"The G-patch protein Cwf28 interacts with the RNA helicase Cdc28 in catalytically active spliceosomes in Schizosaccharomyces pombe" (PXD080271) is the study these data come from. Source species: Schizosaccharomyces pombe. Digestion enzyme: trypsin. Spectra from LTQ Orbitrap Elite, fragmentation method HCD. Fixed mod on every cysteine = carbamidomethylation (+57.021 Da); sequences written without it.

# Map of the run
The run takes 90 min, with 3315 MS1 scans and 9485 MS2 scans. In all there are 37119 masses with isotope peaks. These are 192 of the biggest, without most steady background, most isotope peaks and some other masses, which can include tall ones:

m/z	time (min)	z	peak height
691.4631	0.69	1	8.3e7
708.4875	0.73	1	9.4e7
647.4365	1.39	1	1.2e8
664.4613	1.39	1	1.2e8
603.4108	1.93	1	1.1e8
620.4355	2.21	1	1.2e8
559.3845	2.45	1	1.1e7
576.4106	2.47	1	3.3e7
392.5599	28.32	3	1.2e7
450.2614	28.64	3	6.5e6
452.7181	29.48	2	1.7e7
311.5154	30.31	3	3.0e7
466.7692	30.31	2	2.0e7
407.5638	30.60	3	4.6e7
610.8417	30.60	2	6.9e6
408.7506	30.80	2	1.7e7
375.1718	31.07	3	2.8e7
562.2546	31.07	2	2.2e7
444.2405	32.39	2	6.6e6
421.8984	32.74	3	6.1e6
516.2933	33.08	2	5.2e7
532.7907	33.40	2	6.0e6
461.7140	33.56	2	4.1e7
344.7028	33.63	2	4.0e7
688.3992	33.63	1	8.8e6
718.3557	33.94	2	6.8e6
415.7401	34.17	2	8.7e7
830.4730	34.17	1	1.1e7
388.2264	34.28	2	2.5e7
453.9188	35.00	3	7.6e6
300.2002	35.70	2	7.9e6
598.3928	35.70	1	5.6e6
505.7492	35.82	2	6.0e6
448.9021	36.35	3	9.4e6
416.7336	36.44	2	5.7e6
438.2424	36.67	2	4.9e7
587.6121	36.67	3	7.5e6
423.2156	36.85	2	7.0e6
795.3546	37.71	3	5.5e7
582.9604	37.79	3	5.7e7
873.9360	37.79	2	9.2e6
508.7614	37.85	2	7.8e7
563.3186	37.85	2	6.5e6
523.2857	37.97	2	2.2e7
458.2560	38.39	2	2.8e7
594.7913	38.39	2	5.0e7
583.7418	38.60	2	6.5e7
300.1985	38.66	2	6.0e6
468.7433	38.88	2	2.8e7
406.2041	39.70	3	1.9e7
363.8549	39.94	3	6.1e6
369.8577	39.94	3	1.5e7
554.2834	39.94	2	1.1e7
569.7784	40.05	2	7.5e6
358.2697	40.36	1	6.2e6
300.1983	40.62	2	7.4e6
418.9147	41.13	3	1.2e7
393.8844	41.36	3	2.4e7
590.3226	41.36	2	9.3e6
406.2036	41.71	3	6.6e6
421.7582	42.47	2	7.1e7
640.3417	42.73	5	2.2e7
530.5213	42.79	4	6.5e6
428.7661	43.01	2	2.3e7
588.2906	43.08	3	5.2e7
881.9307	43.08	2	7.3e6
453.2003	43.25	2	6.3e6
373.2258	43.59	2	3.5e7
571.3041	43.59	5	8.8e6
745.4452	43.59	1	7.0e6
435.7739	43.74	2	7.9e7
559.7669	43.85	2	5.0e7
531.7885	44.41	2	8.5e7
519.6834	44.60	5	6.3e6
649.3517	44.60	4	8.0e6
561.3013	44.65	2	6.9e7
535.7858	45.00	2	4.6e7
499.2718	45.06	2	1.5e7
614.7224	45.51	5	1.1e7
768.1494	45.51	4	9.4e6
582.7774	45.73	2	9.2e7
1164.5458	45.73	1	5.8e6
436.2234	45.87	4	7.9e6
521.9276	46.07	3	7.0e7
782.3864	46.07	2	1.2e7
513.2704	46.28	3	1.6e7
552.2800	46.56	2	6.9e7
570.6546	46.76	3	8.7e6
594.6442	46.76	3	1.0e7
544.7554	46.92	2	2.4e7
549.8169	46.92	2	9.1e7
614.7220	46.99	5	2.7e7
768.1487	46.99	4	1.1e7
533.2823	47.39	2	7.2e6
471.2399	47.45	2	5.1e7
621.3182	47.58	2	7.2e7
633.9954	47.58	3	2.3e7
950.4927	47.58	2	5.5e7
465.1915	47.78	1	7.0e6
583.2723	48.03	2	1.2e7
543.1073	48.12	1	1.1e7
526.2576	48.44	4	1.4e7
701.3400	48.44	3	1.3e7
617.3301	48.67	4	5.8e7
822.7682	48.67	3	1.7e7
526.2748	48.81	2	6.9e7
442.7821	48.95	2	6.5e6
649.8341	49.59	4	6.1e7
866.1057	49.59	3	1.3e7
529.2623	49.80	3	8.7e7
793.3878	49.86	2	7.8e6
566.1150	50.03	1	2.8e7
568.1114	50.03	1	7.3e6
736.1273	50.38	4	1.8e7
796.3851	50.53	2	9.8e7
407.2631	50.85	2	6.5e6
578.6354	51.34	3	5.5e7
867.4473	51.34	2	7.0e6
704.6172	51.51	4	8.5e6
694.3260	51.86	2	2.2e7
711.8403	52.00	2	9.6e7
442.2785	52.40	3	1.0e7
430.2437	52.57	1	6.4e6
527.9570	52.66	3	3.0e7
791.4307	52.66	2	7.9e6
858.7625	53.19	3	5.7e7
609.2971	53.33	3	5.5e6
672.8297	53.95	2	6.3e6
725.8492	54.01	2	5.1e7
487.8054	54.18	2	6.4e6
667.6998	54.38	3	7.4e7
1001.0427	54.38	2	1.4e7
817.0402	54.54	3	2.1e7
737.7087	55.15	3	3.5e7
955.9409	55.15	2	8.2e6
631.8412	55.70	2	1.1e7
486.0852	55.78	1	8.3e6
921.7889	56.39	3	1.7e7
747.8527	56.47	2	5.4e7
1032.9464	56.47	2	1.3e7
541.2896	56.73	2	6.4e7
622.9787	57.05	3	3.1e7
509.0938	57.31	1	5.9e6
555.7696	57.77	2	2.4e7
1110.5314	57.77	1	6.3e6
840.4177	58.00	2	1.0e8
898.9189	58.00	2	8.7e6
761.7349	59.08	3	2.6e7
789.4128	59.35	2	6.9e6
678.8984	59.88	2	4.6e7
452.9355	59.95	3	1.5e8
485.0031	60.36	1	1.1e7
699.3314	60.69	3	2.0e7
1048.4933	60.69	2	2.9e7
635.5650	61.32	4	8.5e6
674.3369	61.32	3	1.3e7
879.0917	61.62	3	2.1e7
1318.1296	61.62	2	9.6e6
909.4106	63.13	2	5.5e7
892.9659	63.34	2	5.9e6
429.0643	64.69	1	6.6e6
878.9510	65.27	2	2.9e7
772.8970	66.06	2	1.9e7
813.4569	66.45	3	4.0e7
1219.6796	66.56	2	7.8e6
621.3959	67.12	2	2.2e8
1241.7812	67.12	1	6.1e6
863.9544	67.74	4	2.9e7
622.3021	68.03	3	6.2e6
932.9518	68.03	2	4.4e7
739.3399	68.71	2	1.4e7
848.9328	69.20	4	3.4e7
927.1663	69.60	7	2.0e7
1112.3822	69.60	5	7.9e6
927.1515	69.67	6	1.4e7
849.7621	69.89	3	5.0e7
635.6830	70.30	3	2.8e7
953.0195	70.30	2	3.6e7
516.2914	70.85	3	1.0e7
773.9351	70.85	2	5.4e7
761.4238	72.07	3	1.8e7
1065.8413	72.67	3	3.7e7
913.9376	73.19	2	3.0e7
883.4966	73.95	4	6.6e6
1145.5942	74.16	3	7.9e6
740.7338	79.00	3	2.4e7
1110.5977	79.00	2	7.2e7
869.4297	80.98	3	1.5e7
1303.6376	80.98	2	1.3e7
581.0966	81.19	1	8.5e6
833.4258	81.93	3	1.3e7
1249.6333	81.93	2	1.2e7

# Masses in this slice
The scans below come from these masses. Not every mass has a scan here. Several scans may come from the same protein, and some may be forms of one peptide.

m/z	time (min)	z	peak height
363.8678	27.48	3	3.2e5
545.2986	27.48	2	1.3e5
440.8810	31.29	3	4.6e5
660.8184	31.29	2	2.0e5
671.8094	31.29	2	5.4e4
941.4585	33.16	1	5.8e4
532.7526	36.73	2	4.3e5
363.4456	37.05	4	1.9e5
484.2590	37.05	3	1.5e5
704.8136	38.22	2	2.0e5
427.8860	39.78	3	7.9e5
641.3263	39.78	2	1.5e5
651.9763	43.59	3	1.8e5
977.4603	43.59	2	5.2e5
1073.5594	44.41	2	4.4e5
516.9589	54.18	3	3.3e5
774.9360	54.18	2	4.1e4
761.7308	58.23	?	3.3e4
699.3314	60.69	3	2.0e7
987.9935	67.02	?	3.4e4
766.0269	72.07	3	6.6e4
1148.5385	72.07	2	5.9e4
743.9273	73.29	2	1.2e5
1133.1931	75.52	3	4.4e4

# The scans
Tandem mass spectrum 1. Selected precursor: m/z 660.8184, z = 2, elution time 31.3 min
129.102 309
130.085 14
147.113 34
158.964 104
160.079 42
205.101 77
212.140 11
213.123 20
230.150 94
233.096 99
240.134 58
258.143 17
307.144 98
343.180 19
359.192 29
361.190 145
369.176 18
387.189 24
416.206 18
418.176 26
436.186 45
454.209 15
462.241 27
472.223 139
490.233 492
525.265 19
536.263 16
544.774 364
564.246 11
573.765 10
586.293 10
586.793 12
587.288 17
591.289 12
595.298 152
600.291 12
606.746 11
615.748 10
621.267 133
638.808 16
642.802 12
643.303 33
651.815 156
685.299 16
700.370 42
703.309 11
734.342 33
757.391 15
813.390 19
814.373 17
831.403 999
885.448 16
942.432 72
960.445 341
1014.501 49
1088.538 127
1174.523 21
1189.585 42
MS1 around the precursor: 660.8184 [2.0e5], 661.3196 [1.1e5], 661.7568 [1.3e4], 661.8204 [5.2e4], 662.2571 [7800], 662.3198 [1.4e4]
First choice: MTKEPLGQECK
Estimated confidence: firm, 99%
Lower-ranked matches: none
Source protein: Pre-mRNA-splicing factor cwf5 (cwf5, O59800)
Peak annotations:
mz,ion
129.102,y1-H2O
130.085,y1-NH3
147.113,y1
205.101,a2
212.140,TK-H2O internal
230.150,TK internal
233.096,b2
240.134,KE-H2O internal
258.143,KE internal
307.144,y2
343.180,b3-H2O
359.192,TKE internal
361.190,b3
416.206,y7^2
418.176,y3-H2O
436.186,y3
462.241,a4
472.223,b4-H2O
490.233,b4
525.265,PLGQE internal
536.263,y9-NH3^2
544.774,y9^2
564.246,y4
586.293,y10-H2O^2
586.793,y10-H2O^2 iso1
587.288,b5
595.298,y10^2
621.267,y5
651.815,precursor-H2O^2
685.299,PLGQEC internal
700.370,b6
757.391,b7
813.390,y7-H2O
814.373,y7-NH3
831.403,y7
885.448,b8
942.432,y8-H2O
960.445,y8
1014.501,b9
1088.538,y9
1174.523,b10
1189.585,y10

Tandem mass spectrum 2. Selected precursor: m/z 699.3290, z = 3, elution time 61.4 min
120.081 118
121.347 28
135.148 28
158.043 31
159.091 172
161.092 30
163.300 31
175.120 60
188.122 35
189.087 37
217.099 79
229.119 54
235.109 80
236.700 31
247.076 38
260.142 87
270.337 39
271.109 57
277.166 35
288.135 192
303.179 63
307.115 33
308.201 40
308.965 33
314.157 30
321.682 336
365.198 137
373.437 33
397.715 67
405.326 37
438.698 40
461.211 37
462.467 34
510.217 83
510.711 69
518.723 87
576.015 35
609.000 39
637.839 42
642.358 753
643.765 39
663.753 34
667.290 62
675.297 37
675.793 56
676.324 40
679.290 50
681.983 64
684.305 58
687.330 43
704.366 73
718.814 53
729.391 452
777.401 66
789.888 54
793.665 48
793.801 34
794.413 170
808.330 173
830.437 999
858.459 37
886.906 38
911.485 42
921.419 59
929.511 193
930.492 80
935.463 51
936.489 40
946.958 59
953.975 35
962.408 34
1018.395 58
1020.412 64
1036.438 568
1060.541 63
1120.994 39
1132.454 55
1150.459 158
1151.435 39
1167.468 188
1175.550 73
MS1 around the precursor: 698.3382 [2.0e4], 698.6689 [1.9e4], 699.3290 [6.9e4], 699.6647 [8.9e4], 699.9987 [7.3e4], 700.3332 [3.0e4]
First choice: no reliable match

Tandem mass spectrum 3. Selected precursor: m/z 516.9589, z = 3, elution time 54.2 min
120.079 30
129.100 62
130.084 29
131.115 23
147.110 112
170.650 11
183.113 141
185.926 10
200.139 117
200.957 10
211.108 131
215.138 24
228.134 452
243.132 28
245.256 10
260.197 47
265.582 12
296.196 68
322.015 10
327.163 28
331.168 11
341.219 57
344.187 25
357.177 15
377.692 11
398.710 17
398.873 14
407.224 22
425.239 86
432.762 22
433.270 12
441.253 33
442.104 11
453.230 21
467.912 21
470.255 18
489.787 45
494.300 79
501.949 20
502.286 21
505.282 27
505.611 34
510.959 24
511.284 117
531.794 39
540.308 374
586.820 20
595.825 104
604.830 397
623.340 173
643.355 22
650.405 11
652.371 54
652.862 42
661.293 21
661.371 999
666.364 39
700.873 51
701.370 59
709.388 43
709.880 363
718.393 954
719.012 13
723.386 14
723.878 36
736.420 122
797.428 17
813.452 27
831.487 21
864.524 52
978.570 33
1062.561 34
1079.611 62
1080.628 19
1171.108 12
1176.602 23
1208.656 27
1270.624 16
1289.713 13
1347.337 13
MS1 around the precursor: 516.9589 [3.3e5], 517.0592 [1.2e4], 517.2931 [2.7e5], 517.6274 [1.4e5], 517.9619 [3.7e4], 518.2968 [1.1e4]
First choice: LNLETNKIESFIK
Estimated confidence: firm, 99%
Lower-ranked matches: none
Source protein: Small ribosomal subunit protein eS4B (rps402, Q9USW5) (or a close relative)
Peak annotations:
mz,ion
120.079,imm F
130.084,y1-NH3
147.110,y1
200.139,a2
211.108,b2-NH3
215.138,LE-CO internal
228.134,b2
243.132,LE internal
260.197,y2
341.219,b3
357.177,NLE internal
398.710,b7-NH3^2
407.224,b7^2
432.762,y7^2
441.253,y11^3
453.230,b4-NH3
470.255,b4
489.787,y8^2
494.300,y4
510.959,precursor-H2O^3
511.284,precursor-NH3^3
531.794,y9-NH3^2
540.308,y9^2
595.825,y10-H2O^2
604.830,y10^2
623.340,y5
652.371,y11-H2O^2
652.862,y11-NH3^2
661.371,y11^2
709.388,y12-H2O^2
709.880,y12-NH3^2
718.393,y12^2
736.420,y6
813.452,b7
864.524,y7
978.570,y8
1079.611,y9
1208.656,y10

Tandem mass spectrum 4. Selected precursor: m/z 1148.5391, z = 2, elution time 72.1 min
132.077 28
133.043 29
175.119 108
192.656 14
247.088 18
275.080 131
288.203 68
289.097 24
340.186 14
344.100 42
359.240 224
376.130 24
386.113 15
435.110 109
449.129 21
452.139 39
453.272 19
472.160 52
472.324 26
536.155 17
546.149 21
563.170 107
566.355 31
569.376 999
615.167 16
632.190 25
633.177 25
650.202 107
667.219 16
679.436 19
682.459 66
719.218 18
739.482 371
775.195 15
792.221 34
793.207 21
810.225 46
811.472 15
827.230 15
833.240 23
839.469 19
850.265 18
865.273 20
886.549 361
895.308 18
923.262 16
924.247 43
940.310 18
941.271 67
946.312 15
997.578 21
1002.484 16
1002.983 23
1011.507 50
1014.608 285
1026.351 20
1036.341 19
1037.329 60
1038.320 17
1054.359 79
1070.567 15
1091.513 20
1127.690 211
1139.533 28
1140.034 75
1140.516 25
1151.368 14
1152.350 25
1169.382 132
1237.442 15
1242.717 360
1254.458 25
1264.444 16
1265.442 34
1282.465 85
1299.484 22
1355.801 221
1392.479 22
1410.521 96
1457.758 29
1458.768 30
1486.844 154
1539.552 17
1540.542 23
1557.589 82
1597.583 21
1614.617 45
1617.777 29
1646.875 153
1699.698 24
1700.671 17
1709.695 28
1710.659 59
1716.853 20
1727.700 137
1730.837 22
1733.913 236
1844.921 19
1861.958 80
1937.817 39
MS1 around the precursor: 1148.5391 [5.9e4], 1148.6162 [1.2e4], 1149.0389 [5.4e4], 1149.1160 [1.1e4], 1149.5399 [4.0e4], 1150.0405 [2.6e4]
First choice: NCCQSCMLDLQFGLPIALR
Estimated confidence: firm, 99%
Lower-ranked matches: none
Source protein: Pre-mRNA-splicing factor cwf5 (cwf5, O59800)
Peak annotations:
mz,ion
133.043,imm C(cam)
175.119,y1
247.088,a2
275.080,b2
288.203,y2
289.097,CQ internal
359.240,y3
376.130,CQS internal
435.110,b3
449.129,CCQ internal
472.324,y4
536.155,CCQS internal
563.170,b4
569.376,y5
632.190,b5-H2O
633.177,b5-NH3
650.202,b5
682.459,y6
739.482,y7
792.221,b6-H2O
793.207,b6-NH3
810.225,b6
886.549,y8
923.262,b7-H2O
924.247,b7-NH3
941.271,b7
997.578,y9-NH3
1002.983,y17-NH3^2
1011.507,y17^2
1014.608,y9
1036.341,b8-H2O
1037.329,b8-NH3
1054.359,b8
1091.513,y18^2
1127.690,y10
1139.533,precursor-H2O^2
1140.034,precursor-NH3^2
1151.368,b9-H2O
1152.350,b9-NH3
1169.382,b9
1242.717,y11
1265.442,b10-NH3
1282.465,b10
1355.801,y12
1410.521,b11
1486.844,y13
1557.589,b12
1597.583,b13-NH3
1614.617,b13
1646.875,y14
1699.698,a14
1709.695,b14-H2O
1710.659,b14-NH3
1727.700,b14
1733.913,y15
1844.921,y16-NH3
1861.958,y16

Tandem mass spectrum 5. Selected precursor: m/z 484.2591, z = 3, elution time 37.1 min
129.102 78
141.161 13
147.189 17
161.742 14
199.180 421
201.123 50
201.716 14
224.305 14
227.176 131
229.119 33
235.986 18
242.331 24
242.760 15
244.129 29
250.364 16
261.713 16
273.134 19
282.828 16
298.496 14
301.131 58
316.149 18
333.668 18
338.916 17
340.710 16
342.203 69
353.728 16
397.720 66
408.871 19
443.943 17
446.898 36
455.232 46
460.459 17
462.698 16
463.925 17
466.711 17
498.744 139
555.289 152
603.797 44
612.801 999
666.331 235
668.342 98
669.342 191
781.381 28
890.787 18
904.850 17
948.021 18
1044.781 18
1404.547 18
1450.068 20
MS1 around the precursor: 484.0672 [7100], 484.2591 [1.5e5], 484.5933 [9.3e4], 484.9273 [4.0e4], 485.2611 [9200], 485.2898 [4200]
First choice: LIDLSDKPEAHGR
Estimated confidence: firm, 99%
Lower-ranked matches: none
Source protein: Clathrin light chain (clc1, Q9USP6)
Peak annotations:
mz,ion
199.180,a2
201.123,LS internal
227.176,b2
229.119,ID internal
244.129,DK internal
316.149,DLS internal
333.668,y6^2
342.203,b3
397.720,y7^2
408.871,y11^3
455.232,y8^2
498.744,y9^2
555.289,y10^2
603.797,y11-H2O^2
612.801,y11^2
666.331,y6
669.342,y12^2

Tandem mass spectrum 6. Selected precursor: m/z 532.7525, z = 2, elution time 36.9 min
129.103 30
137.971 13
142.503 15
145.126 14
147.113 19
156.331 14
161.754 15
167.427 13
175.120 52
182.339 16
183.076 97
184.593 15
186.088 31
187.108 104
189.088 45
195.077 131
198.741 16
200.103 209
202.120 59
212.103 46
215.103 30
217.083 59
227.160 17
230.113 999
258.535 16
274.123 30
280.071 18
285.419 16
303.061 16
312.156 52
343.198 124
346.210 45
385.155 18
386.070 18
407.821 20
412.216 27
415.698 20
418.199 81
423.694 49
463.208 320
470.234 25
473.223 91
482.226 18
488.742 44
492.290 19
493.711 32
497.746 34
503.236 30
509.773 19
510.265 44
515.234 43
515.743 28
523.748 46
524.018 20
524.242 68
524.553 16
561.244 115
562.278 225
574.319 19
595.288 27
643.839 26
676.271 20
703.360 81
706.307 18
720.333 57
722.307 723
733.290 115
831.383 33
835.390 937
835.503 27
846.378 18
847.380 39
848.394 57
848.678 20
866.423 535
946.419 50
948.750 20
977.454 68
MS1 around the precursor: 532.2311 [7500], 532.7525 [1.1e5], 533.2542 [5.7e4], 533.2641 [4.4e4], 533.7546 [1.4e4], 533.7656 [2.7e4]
First choice: TQICVGCAR
Estimated confidence: firm, 99%
Lower-ranked matches: none
Source protein: Pre-mRNA-splicing factor cwf5 (cwf5, O59800)
Peak annotations:
mz,ion
175.120,y1
202.120,a2
212.103,b2-H2O
230.113,b2
274.123,IC internal
343.198,b3
418.199,y7^2
463.208,y4
482.226,y8^2
523.748,precursor-H2O^2
524.242,precursor-NH3^2
562.278,y5
722.307,y6
835.390,y7
946.419,y8-NH3

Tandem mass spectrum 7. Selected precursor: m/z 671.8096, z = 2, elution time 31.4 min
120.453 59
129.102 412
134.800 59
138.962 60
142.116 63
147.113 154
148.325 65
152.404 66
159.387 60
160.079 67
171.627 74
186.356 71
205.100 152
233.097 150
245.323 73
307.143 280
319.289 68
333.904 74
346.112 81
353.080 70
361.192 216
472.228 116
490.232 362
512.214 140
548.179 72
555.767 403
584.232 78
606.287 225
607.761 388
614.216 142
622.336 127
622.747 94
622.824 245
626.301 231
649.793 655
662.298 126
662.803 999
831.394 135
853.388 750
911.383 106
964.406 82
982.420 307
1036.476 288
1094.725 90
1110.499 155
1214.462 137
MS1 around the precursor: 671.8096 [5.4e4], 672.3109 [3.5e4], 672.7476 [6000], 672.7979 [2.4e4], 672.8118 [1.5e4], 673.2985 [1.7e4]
Against scan 1, the neutral mass is about 21.98 Da heavier. The peaks in common include that scan's b2, b3, b4, y1 and y2. Moved by the same mass, divided by the ion's charge: scan 1's b9 to 1036.476, y7 to 853.388, y8 to 982.420, y9^2 to 555.767, y10^2 to 606.287.
First choice: MTKEPLGQECK with a sodium ion in place of a proton (+21.982 Da) (unlocalised)
Estimated confidence: good, 90%
Lower-ranked matches: none
Source protein: Pre-mRNA-splicing factor cwf5 (cwf5, O59800)
Peak annotations:
mz,ion
129.102,y1-H2O
147.113,y1
205.100,a2
233.097,b2
307.143,y2
361.192,b3
472.228,b4-H2O
490.232,b4
555.767,y9^2
606.287,y10^2
662.803,precursor-H2O^2
853.388,y7
964.406,y8-H2O
982.420,y8
1036.476,b9

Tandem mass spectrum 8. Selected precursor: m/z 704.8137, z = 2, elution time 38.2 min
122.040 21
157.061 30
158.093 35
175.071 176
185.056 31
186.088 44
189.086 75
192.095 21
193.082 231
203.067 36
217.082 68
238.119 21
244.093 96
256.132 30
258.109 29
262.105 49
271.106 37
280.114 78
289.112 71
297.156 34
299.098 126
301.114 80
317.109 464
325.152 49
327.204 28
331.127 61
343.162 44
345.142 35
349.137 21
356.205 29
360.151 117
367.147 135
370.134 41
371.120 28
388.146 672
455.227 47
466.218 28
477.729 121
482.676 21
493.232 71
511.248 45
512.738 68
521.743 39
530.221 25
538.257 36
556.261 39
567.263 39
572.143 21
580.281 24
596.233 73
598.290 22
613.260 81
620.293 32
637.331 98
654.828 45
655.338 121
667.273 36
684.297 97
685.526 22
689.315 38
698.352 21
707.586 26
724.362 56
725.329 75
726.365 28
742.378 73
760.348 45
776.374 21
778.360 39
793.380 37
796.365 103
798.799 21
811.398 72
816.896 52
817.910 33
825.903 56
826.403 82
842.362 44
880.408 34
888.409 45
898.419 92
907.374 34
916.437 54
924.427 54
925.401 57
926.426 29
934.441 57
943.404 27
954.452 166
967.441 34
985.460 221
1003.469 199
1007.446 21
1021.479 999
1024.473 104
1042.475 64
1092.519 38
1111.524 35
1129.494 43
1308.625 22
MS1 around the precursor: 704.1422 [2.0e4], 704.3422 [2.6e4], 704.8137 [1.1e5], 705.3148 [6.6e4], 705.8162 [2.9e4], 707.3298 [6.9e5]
First choice: DSNAPGAAGTTVSSSS
Estimated confidence: firm, 99%
Lower-ranked matches: none
Source protein: Clathrin light chain (clc1, Q9USP6)
Peak annotations:
mz,ion
158.093,NA-CO internal
175.071,a2
185.056,b2-H2O
186.088,NA internal
193.082,y2
203.067,b2
262.105,y3-H2O
280.114,y3
289.112,a3
297.156,APGA internal
299.098,b3-H2O
317.109,b3
349.137,y4-H2O
360.151,a4
367.147,y4
370.134,b4-H2O
371.120,b4-NH3
388.146,b4
455.227,PGAAGT internal
466.218,y5
567.263,y6
596.233,b7-NH3
613.260,b7
667.273,b8-NH3
684.297,b8
725.329,y8
778.360,y9-H2O
796.365,y9
842.362,b10
924.427,y11
925.401,b11-H2O
943.404,b11
1003.469,y12-H2O
1021.479,y12
1024.473,b12-H2O
1042.475,b12
1092.519,y13
1129.494,b13

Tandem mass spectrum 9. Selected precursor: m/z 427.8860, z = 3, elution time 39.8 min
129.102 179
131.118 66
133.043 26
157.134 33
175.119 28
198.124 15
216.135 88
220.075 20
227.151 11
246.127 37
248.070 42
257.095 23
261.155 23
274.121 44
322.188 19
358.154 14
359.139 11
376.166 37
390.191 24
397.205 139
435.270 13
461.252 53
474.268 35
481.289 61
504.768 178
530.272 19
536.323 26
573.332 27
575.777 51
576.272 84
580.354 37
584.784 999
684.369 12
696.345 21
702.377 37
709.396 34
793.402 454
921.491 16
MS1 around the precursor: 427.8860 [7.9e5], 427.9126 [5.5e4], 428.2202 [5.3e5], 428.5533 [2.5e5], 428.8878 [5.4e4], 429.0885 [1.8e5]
First choice: ICSKPCTIFR
Estimated confidence: firm, 99%
Lower-ranked matches: none
Source protein: Pre-mRNA-splicing factor cwf5 (cwf5, O59800)
Peak annotations:
mz,ion
133.043,imm C(cam)
175.119,y1
198.124,SK-H2O internal
216.135,SK internal
220.075,CS-CO internal
246.127,a2
248.070,CS internal
274.121,b2
322.188,y2
358.154,CSK-H2O internal
359.139,PCT internal
376.166,CSK internal
390.191,y9^3
397.205,y6^2
435.270,y3
461.252,y7^2
504.768,y8^2
536.323,y4
575.777,y9-H2O^2
576.272,y9-NH3^2
584.784,y9^2
696.345,y5
793.402,y6
921.491,y7
Apparently also in the isolation window: NRPLVEVNVGGK, charge 3, m/z 427.91; its peaks: y3 261.155, y5 474.268, b4 481.289, y6 573.332, b5 580.354, y7 702.377, b6 709.396

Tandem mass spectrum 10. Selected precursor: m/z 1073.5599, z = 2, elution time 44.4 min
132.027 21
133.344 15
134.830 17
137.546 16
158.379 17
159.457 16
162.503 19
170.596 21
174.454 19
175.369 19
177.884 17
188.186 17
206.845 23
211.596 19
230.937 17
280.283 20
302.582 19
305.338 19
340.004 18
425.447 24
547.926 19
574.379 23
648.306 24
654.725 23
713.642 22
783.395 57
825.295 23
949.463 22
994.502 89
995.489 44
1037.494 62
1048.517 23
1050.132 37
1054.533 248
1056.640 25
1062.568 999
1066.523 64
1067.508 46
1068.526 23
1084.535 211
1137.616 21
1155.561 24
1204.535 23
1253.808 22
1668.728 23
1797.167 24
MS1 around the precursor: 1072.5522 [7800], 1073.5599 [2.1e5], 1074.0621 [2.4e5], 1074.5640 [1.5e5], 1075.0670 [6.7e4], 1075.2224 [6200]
First choice: no peptide assigned

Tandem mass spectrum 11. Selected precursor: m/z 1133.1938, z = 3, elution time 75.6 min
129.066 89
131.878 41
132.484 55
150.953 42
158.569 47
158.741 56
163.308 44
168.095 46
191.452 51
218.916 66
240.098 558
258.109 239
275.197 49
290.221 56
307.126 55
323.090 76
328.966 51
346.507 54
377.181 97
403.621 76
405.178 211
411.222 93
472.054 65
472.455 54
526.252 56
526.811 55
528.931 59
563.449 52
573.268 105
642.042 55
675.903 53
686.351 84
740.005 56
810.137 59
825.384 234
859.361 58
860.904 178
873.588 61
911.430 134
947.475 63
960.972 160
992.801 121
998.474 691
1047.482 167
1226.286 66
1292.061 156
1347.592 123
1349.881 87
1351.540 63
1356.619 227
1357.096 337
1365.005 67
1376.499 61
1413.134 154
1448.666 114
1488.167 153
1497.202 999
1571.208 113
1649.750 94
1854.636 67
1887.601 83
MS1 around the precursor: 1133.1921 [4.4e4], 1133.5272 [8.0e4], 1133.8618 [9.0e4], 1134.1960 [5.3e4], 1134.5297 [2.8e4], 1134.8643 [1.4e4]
First choice: [Acetyl]-SQFPALEDFDDGLVTAPVDDSKNNTDFLER
Estimated confidence: good, 90%
Lower-ranked matches: none
Source protein: Clathrin light chain (clc1, Q9USP6)
Peak annotations:
mz,ion
240.098,b2-H2O
258.109,b2
377.181,a3
405.178,b3
411.222,PALE internal
526.252,PALED internal
573.268,b5
686.351,b6
825.384,y14^2
860.904,y15^2
911.430,y16^2
960.972,y17^2
998.474,y27^3
1347.592,y24-H2O^2
1356.619,y24^2
1413.134,y25^2
1448.666,y26^2
1497.202,y27^2
1649.750,y14

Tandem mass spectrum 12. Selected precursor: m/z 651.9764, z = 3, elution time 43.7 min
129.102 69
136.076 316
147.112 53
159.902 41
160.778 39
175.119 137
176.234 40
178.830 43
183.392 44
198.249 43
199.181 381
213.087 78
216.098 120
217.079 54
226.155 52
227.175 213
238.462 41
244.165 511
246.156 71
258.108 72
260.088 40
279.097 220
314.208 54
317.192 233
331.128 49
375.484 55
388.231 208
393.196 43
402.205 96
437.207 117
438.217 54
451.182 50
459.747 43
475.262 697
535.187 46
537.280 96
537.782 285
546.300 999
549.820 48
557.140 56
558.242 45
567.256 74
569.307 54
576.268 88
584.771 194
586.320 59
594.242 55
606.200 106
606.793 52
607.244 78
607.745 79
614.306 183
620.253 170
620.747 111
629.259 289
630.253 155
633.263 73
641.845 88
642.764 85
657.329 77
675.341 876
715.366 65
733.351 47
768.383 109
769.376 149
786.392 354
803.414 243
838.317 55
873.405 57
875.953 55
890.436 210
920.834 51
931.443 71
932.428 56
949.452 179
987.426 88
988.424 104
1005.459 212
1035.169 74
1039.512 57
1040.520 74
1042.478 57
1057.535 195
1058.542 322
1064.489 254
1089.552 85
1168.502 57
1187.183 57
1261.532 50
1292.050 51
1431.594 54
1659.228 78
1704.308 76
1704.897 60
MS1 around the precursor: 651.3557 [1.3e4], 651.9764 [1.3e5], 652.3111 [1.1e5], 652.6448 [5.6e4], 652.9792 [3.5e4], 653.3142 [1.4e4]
First choice: LLSNGETAYDSQEASAAAR
Estimated confidence: firm, 99%
Lower-ranked matches: none
Source protein: Pre-mRNA-splicing factor cwf5 (cwf5, O59800)
Peak annotations:
mz,ion
136.076,imm Y
175.119,y1
199.181,a2
216.098,SQ internal
227.175,b2
246.156,y2
258.108,QE internal
279.097,YD internal
314.208,b3
317.192,y3
388.231,y4
393.196,y8-H2O^2
402.205,y8^2
437.207,y9-NH3^2
451.182,TAYD internal
475.262,y5
546.300,y6
584.771,y11^2
586.320,a6
614.306,b6
657.329,y7-H2O
675.341,y7
715.366,b7
768.383,b8-H2O
769.376,b8-NH3
786.392,b8
803.414,y8
873.405,y9-NH3
890.436,y9
931.443,b9-H2O
932.428,b9-NH3
949.452,b9
988.424,y10-NH3
1005.459,y10
1064.489,b10

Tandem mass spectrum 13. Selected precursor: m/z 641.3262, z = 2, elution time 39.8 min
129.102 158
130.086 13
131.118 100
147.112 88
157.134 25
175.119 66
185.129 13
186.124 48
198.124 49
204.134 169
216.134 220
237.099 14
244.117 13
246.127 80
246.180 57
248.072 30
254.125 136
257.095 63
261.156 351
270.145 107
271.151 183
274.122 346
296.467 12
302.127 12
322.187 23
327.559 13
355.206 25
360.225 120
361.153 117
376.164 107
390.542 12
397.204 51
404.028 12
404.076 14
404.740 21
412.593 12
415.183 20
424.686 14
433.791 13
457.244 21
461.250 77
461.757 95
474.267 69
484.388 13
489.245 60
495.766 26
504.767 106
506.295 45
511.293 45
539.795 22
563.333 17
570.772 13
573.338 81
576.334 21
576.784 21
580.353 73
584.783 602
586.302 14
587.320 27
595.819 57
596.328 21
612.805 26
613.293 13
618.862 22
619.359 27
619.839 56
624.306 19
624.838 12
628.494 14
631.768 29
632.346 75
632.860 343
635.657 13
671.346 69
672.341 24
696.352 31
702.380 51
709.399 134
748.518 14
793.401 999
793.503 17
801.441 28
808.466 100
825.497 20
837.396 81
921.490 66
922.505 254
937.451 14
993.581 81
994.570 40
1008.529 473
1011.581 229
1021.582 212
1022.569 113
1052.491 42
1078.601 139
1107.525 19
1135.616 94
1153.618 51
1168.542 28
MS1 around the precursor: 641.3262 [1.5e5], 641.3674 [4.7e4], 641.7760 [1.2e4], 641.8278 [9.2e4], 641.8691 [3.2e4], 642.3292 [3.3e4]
The same neutral mass as scan 9, at another charge and at about the same time. Recurring here: scan 9's y2, y5, y6, y6^2, y7, y7^2, y8^2 and y9^2.
First choice: ICSKPCTIFR
Estimated confidence: firm, 99%
Lower-ranked matches: none
Source protein: Pre-mRNA-splicing factor cwf5 (cwf5, O59800)
Peak annotations:
mz,ion
175.119,y1
246.127,a2
274.122,b2
322.187,y2
361.153,b3
376.164,CSK internal
397.204,y6^2
415.183,b7-H2O^2
461.250,y7^2
489.245,b4
495.766,y8-H2O^2
504.767,y8^2
584.783,y9^2
586.302,b5
696.352,y5
793.401,y6
921.490,y7
1008.529,y8
1107.525,b9
Apparently also in the isolation window: NRPLVEVNVGGK, charge 2, m/z 641.37; its peaks: y1 147.112, y2 204.134, y3 261.156, b2 271.151, y4 360.225, y5 474.267, y6 573.338, b5 580.353, y7 702.380, b6 709.399, y8 801.441, b7 808.466, b8 922.505, y10 1011.581, b9 1021.582, b10 1078.601, b11 1135.616

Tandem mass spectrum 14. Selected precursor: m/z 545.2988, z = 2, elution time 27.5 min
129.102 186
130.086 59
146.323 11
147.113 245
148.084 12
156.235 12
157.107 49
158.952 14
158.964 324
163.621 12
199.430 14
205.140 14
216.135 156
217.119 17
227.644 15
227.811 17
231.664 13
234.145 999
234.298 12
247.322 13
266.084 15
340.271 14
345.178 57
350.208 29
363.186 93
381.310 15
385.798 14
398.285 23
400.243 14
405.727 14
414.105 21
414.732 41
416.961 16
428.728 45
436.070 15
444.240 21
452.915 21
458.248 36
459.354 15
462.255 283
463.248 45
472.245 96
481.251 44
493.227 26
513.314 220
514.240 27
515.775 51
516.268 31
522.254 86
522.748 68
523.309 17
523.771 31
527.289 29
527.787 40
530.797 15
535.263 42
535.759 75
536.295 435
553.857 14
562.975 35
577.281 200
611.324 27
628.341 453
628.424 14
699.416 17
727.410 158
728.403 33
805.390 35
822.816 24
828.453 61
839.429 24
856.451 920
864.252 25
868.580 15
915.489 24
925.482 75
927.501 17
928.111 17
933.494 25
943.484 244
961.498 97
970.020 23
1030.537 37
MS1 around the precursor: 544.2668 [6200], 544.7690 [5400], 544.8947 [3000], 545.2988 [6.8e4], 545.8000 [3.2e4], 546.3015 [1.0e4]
First choice: RKLDDVESK
Estimated confidence: firm, 99%
Lower-ranked matches: none
Source protein: Pre-mRNA-splicing factor cwf5 (cwf5, O59800)
Peak annotations:
mz,ion
129.102,y1-H2O
130.086,y1-NH3
147.113,y1
216.135,y2-H2O
217.119,y2-NH3
234.145,y2
345.178,y3-H2O
363.186,y3
398.285,b3
428.728,b7^2
444.240,y4-H2O
462.255,y4
472.245,b8^2
513.314,b4
536.295,precursor-H2O^2
577.281,y5
628.341,b5
699.416,a6
727.410,b6
805.390,y7
828.453,a7
839.429,b7-NH3
856.451,b7
915.489,a8
933.494,y8
943.484,b8

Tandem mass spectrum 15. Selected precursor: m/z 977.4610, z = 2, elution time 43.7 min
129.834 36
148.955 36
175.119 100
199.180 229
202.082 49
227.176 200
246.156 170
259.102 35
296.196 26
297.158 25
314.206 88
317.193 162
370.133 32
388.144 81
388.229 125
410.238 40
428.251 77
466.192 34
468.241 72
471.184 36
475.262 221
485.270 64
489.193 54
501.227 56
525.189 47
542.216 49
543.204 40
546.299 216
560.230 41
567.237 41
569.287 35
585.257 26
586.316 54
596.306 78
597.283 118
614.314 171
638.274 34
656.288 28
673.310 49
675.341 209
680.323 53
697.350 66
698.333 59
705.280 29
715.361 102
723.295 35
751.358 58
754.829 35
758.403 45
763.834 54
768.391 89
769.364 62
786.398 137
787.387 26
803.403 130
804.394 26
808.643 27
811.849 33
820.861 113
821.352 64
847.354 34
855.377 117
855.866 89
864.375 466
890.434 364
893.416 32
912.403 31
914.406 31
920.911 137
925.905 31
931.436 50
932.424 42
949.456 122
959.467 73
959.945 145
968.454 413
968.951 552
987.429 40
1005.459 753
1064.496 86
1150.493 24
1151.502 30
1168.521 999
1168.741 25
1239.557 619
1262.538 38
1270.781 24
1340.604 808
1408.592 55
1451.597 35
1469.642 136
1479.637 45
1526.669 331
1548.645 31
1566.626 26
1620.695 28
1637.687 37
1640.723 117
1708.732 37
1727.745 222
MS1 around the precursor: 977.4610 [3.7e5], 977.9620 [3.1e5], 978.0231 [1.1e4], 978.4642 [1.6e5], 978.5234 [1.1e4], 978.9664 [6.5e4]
The same neutral mass as scan 12, in a different charge state and at about the same time. Shared peaks include scan 12's y3, y4, y5, y6, y7, y8, y9 and y10.
First choice: LLSNGETAYDSQEASAAAR
Estimated confidence: firm, 99%
Lower-ranked matches: none
Source protein: Pre-mRNA-splicing factor cwf5 (cwf5, O59800)
Peak annotations:
mz,ion
175.119,y1
199.180,a2
202.082,SN internal
227.176,b2
246.156,y2
259.102,SNG internal
296.196,b3-H2O
314.206,b3
317.193,y3
388.144,SNGE internal
388.229,y4
410.238,b4-H2O
428.251,b4
468.241,b5-NH3
475.262,y5
485.270,b5
546.299,y6
586.316,a6
596.306,b6-H2O
597.283,b6-NH3
614.314,b6
675.341,y7
697.350,b7-H2O
698.333,b7-NH3
715.361,b7
754.829,y15-H2O^2
758.403,a8
763.834,y15^2
768.391,b8-H2O
769.364,b8-NH3
786.398,b8
803.403,y8
811.849,y16-H2O^2
820.861,y16^2
855.377,y17-H2O^2
855.866,y17-NH3^2
864.375,y17^2
890.434,y9
912.403,y18-NH3^2
920.911,y18^2
949.456,b9
968.454,precursor-H2O^2
968.951,precursor-NH3^2
1005.459,y10
1064.496,b10
1168.521,y11
1239.557,y12
1340.604,y13
1469.642,y14
1526.669,y15
1620.695,b16-NH3
1640.723,y16
1727.745,y17

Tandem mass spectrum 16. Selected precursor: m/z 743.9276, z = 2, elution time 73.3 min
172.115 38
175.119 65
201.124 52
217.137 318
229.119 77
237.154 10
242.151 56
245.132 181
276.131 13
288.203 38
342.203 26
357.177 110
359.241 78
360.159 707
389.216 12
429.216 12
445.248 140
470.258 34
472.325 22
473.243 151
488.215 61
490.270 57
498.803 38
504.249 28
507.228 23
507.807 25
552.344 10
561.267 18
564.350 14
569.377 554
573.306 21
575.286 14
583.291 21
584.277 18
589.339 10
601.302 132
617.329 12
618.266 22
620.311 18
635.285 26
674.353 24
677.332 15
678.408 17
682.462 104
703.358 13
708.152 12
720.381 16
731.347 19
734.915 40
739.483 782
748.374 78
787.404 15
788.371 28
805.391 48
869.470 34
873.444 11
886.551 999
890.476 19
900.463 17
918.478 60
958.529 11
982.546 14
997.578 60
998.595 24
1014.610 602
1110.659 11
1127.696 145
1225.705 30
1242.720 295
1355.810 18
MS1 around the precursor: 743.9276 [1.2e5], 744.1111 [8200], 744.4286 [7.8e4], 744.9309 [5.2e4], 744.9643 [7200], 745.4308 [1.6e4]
Relative to scan 4, the neutral mass is about 809.22 Da lighter. Recurring here: that scan's y5, y6, y7, y8, y9, y10, y11 and y12. Moved by the same mass: that scan's b8 to 245.132 (b2 here), b9 to 360.159 (b3 here), b10 to 473.243 (b4 here), b11 to 601.302 (b5 here), b12 to 748.374 (b6 here).
First choice: MLDLQFGLPIALR
Estimated confidence: firm, 99%
Lower-ranked matches: none
Source protein: Pre-mRNA-splicing factor cwf5 (cwf5, O59800)
Peak annotations:
mz,ion
175.119,y1
201.124,LD-CO internal
217.137,a2
229.119,LD internal
242.151,LQ internal
245.132,b2
288.203,y2
342.203,LDL internal
357.177,DLQ internal
359.241,y3
360.159,b3
389.216,LQF internal
445.248,a4
470.258,LDLQ internal
472.325,y4
473.243,b4
504.249,DLQF internal
507.807,y9^2
564.350,y10^2
569.377,y5
573.306,a5
583.291,b5-H2O
584.277,b5-NH3
601.302,b5
678.408,y12^2
682.462,y6
731.347,b6-NH3
734.915,precursor-H2O^2
739.483,y7
748.374,b6
788.371,b7-NH3
805.391,b7
886.551,y8
890.476,a8
900.463,b8-H2O
918.478,b8
997.578,y9-NH3
1014.610,y9
1110.659,y10-NH3
1127.696,y10
1225.705,y11-NH3
1242.720,y11
1355.810,y12

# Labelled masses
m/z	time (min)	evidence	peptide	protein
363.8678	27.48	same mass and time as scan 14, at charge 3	RKLDDVESK	cwf5
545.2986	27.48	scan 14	RKLDDVESK	cwf5
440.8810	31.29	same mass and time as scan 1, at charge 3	MTKEPLGQECK	cwf5
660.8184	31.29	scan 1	MTKEPLGQECK	cwf5
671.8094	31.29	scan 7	MTKEPLGQECK plus a sodium ion in place of a proton (+21.982 Da), site not determined	cwf5
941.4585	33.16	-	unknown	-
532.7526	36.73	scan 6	TQICVGCAR	cwf5
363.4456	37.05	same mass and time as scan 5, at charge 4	LIDLSDKPEAHGR	clc1
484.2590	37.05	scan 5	LIDLSDKPEAHGR	clc1
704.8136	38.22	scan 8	DSNAPGAAGTTVSSSS	clc1
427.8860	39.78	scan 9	ICSKPCTIFR	cwf5
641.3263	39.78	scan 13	ICSKPCTIFR	cwf5
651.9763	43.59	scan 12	LLSNGETAYDSQEASAAAR	cwf5
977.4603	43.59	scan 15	LLSNGETAYDSQEASAAAR	cwf5
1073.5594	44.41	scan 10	unknown	-
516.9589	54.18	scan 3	LNLETNKIESFIK	rps402 (or a close relative)
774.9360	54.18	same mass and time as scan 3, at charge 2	LNLETNKIESFIK	rps402 (or a close relative)
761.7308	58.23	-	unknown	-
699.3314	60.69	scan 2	unknown	-
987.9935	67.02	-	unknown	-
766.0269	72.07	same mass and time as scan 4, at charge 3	NCCQSCMLDLQFGLPIALR	cwf5
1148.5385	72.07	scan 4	NCCQSCMLDLQFGLPIALR	cwf5
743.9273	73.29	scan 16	MLDLQFGLPIALR	cwf5
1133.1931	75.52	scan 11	[Acetyl]-SQFPALEDFDDGLVTAPVDDSKNNTDFLER	clc1

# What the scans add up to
- Scans 1, 4, 6, 7, 9, 12, 13, 14, 15 and 16: 7 peptides of Pre-mRNA-splicing factor cwf5 (cwf5, O59800). These scans cover residues 35-55, 67-75, 78-96, 123-141 and 159-167 of its 354 residues.
- Scans 5, 8 and 11: 3 peptides of Clathrin light chain (clc1, Q9USP6). These scans cover residues 2-31, 187-199 and 214-229 of its 229 residues.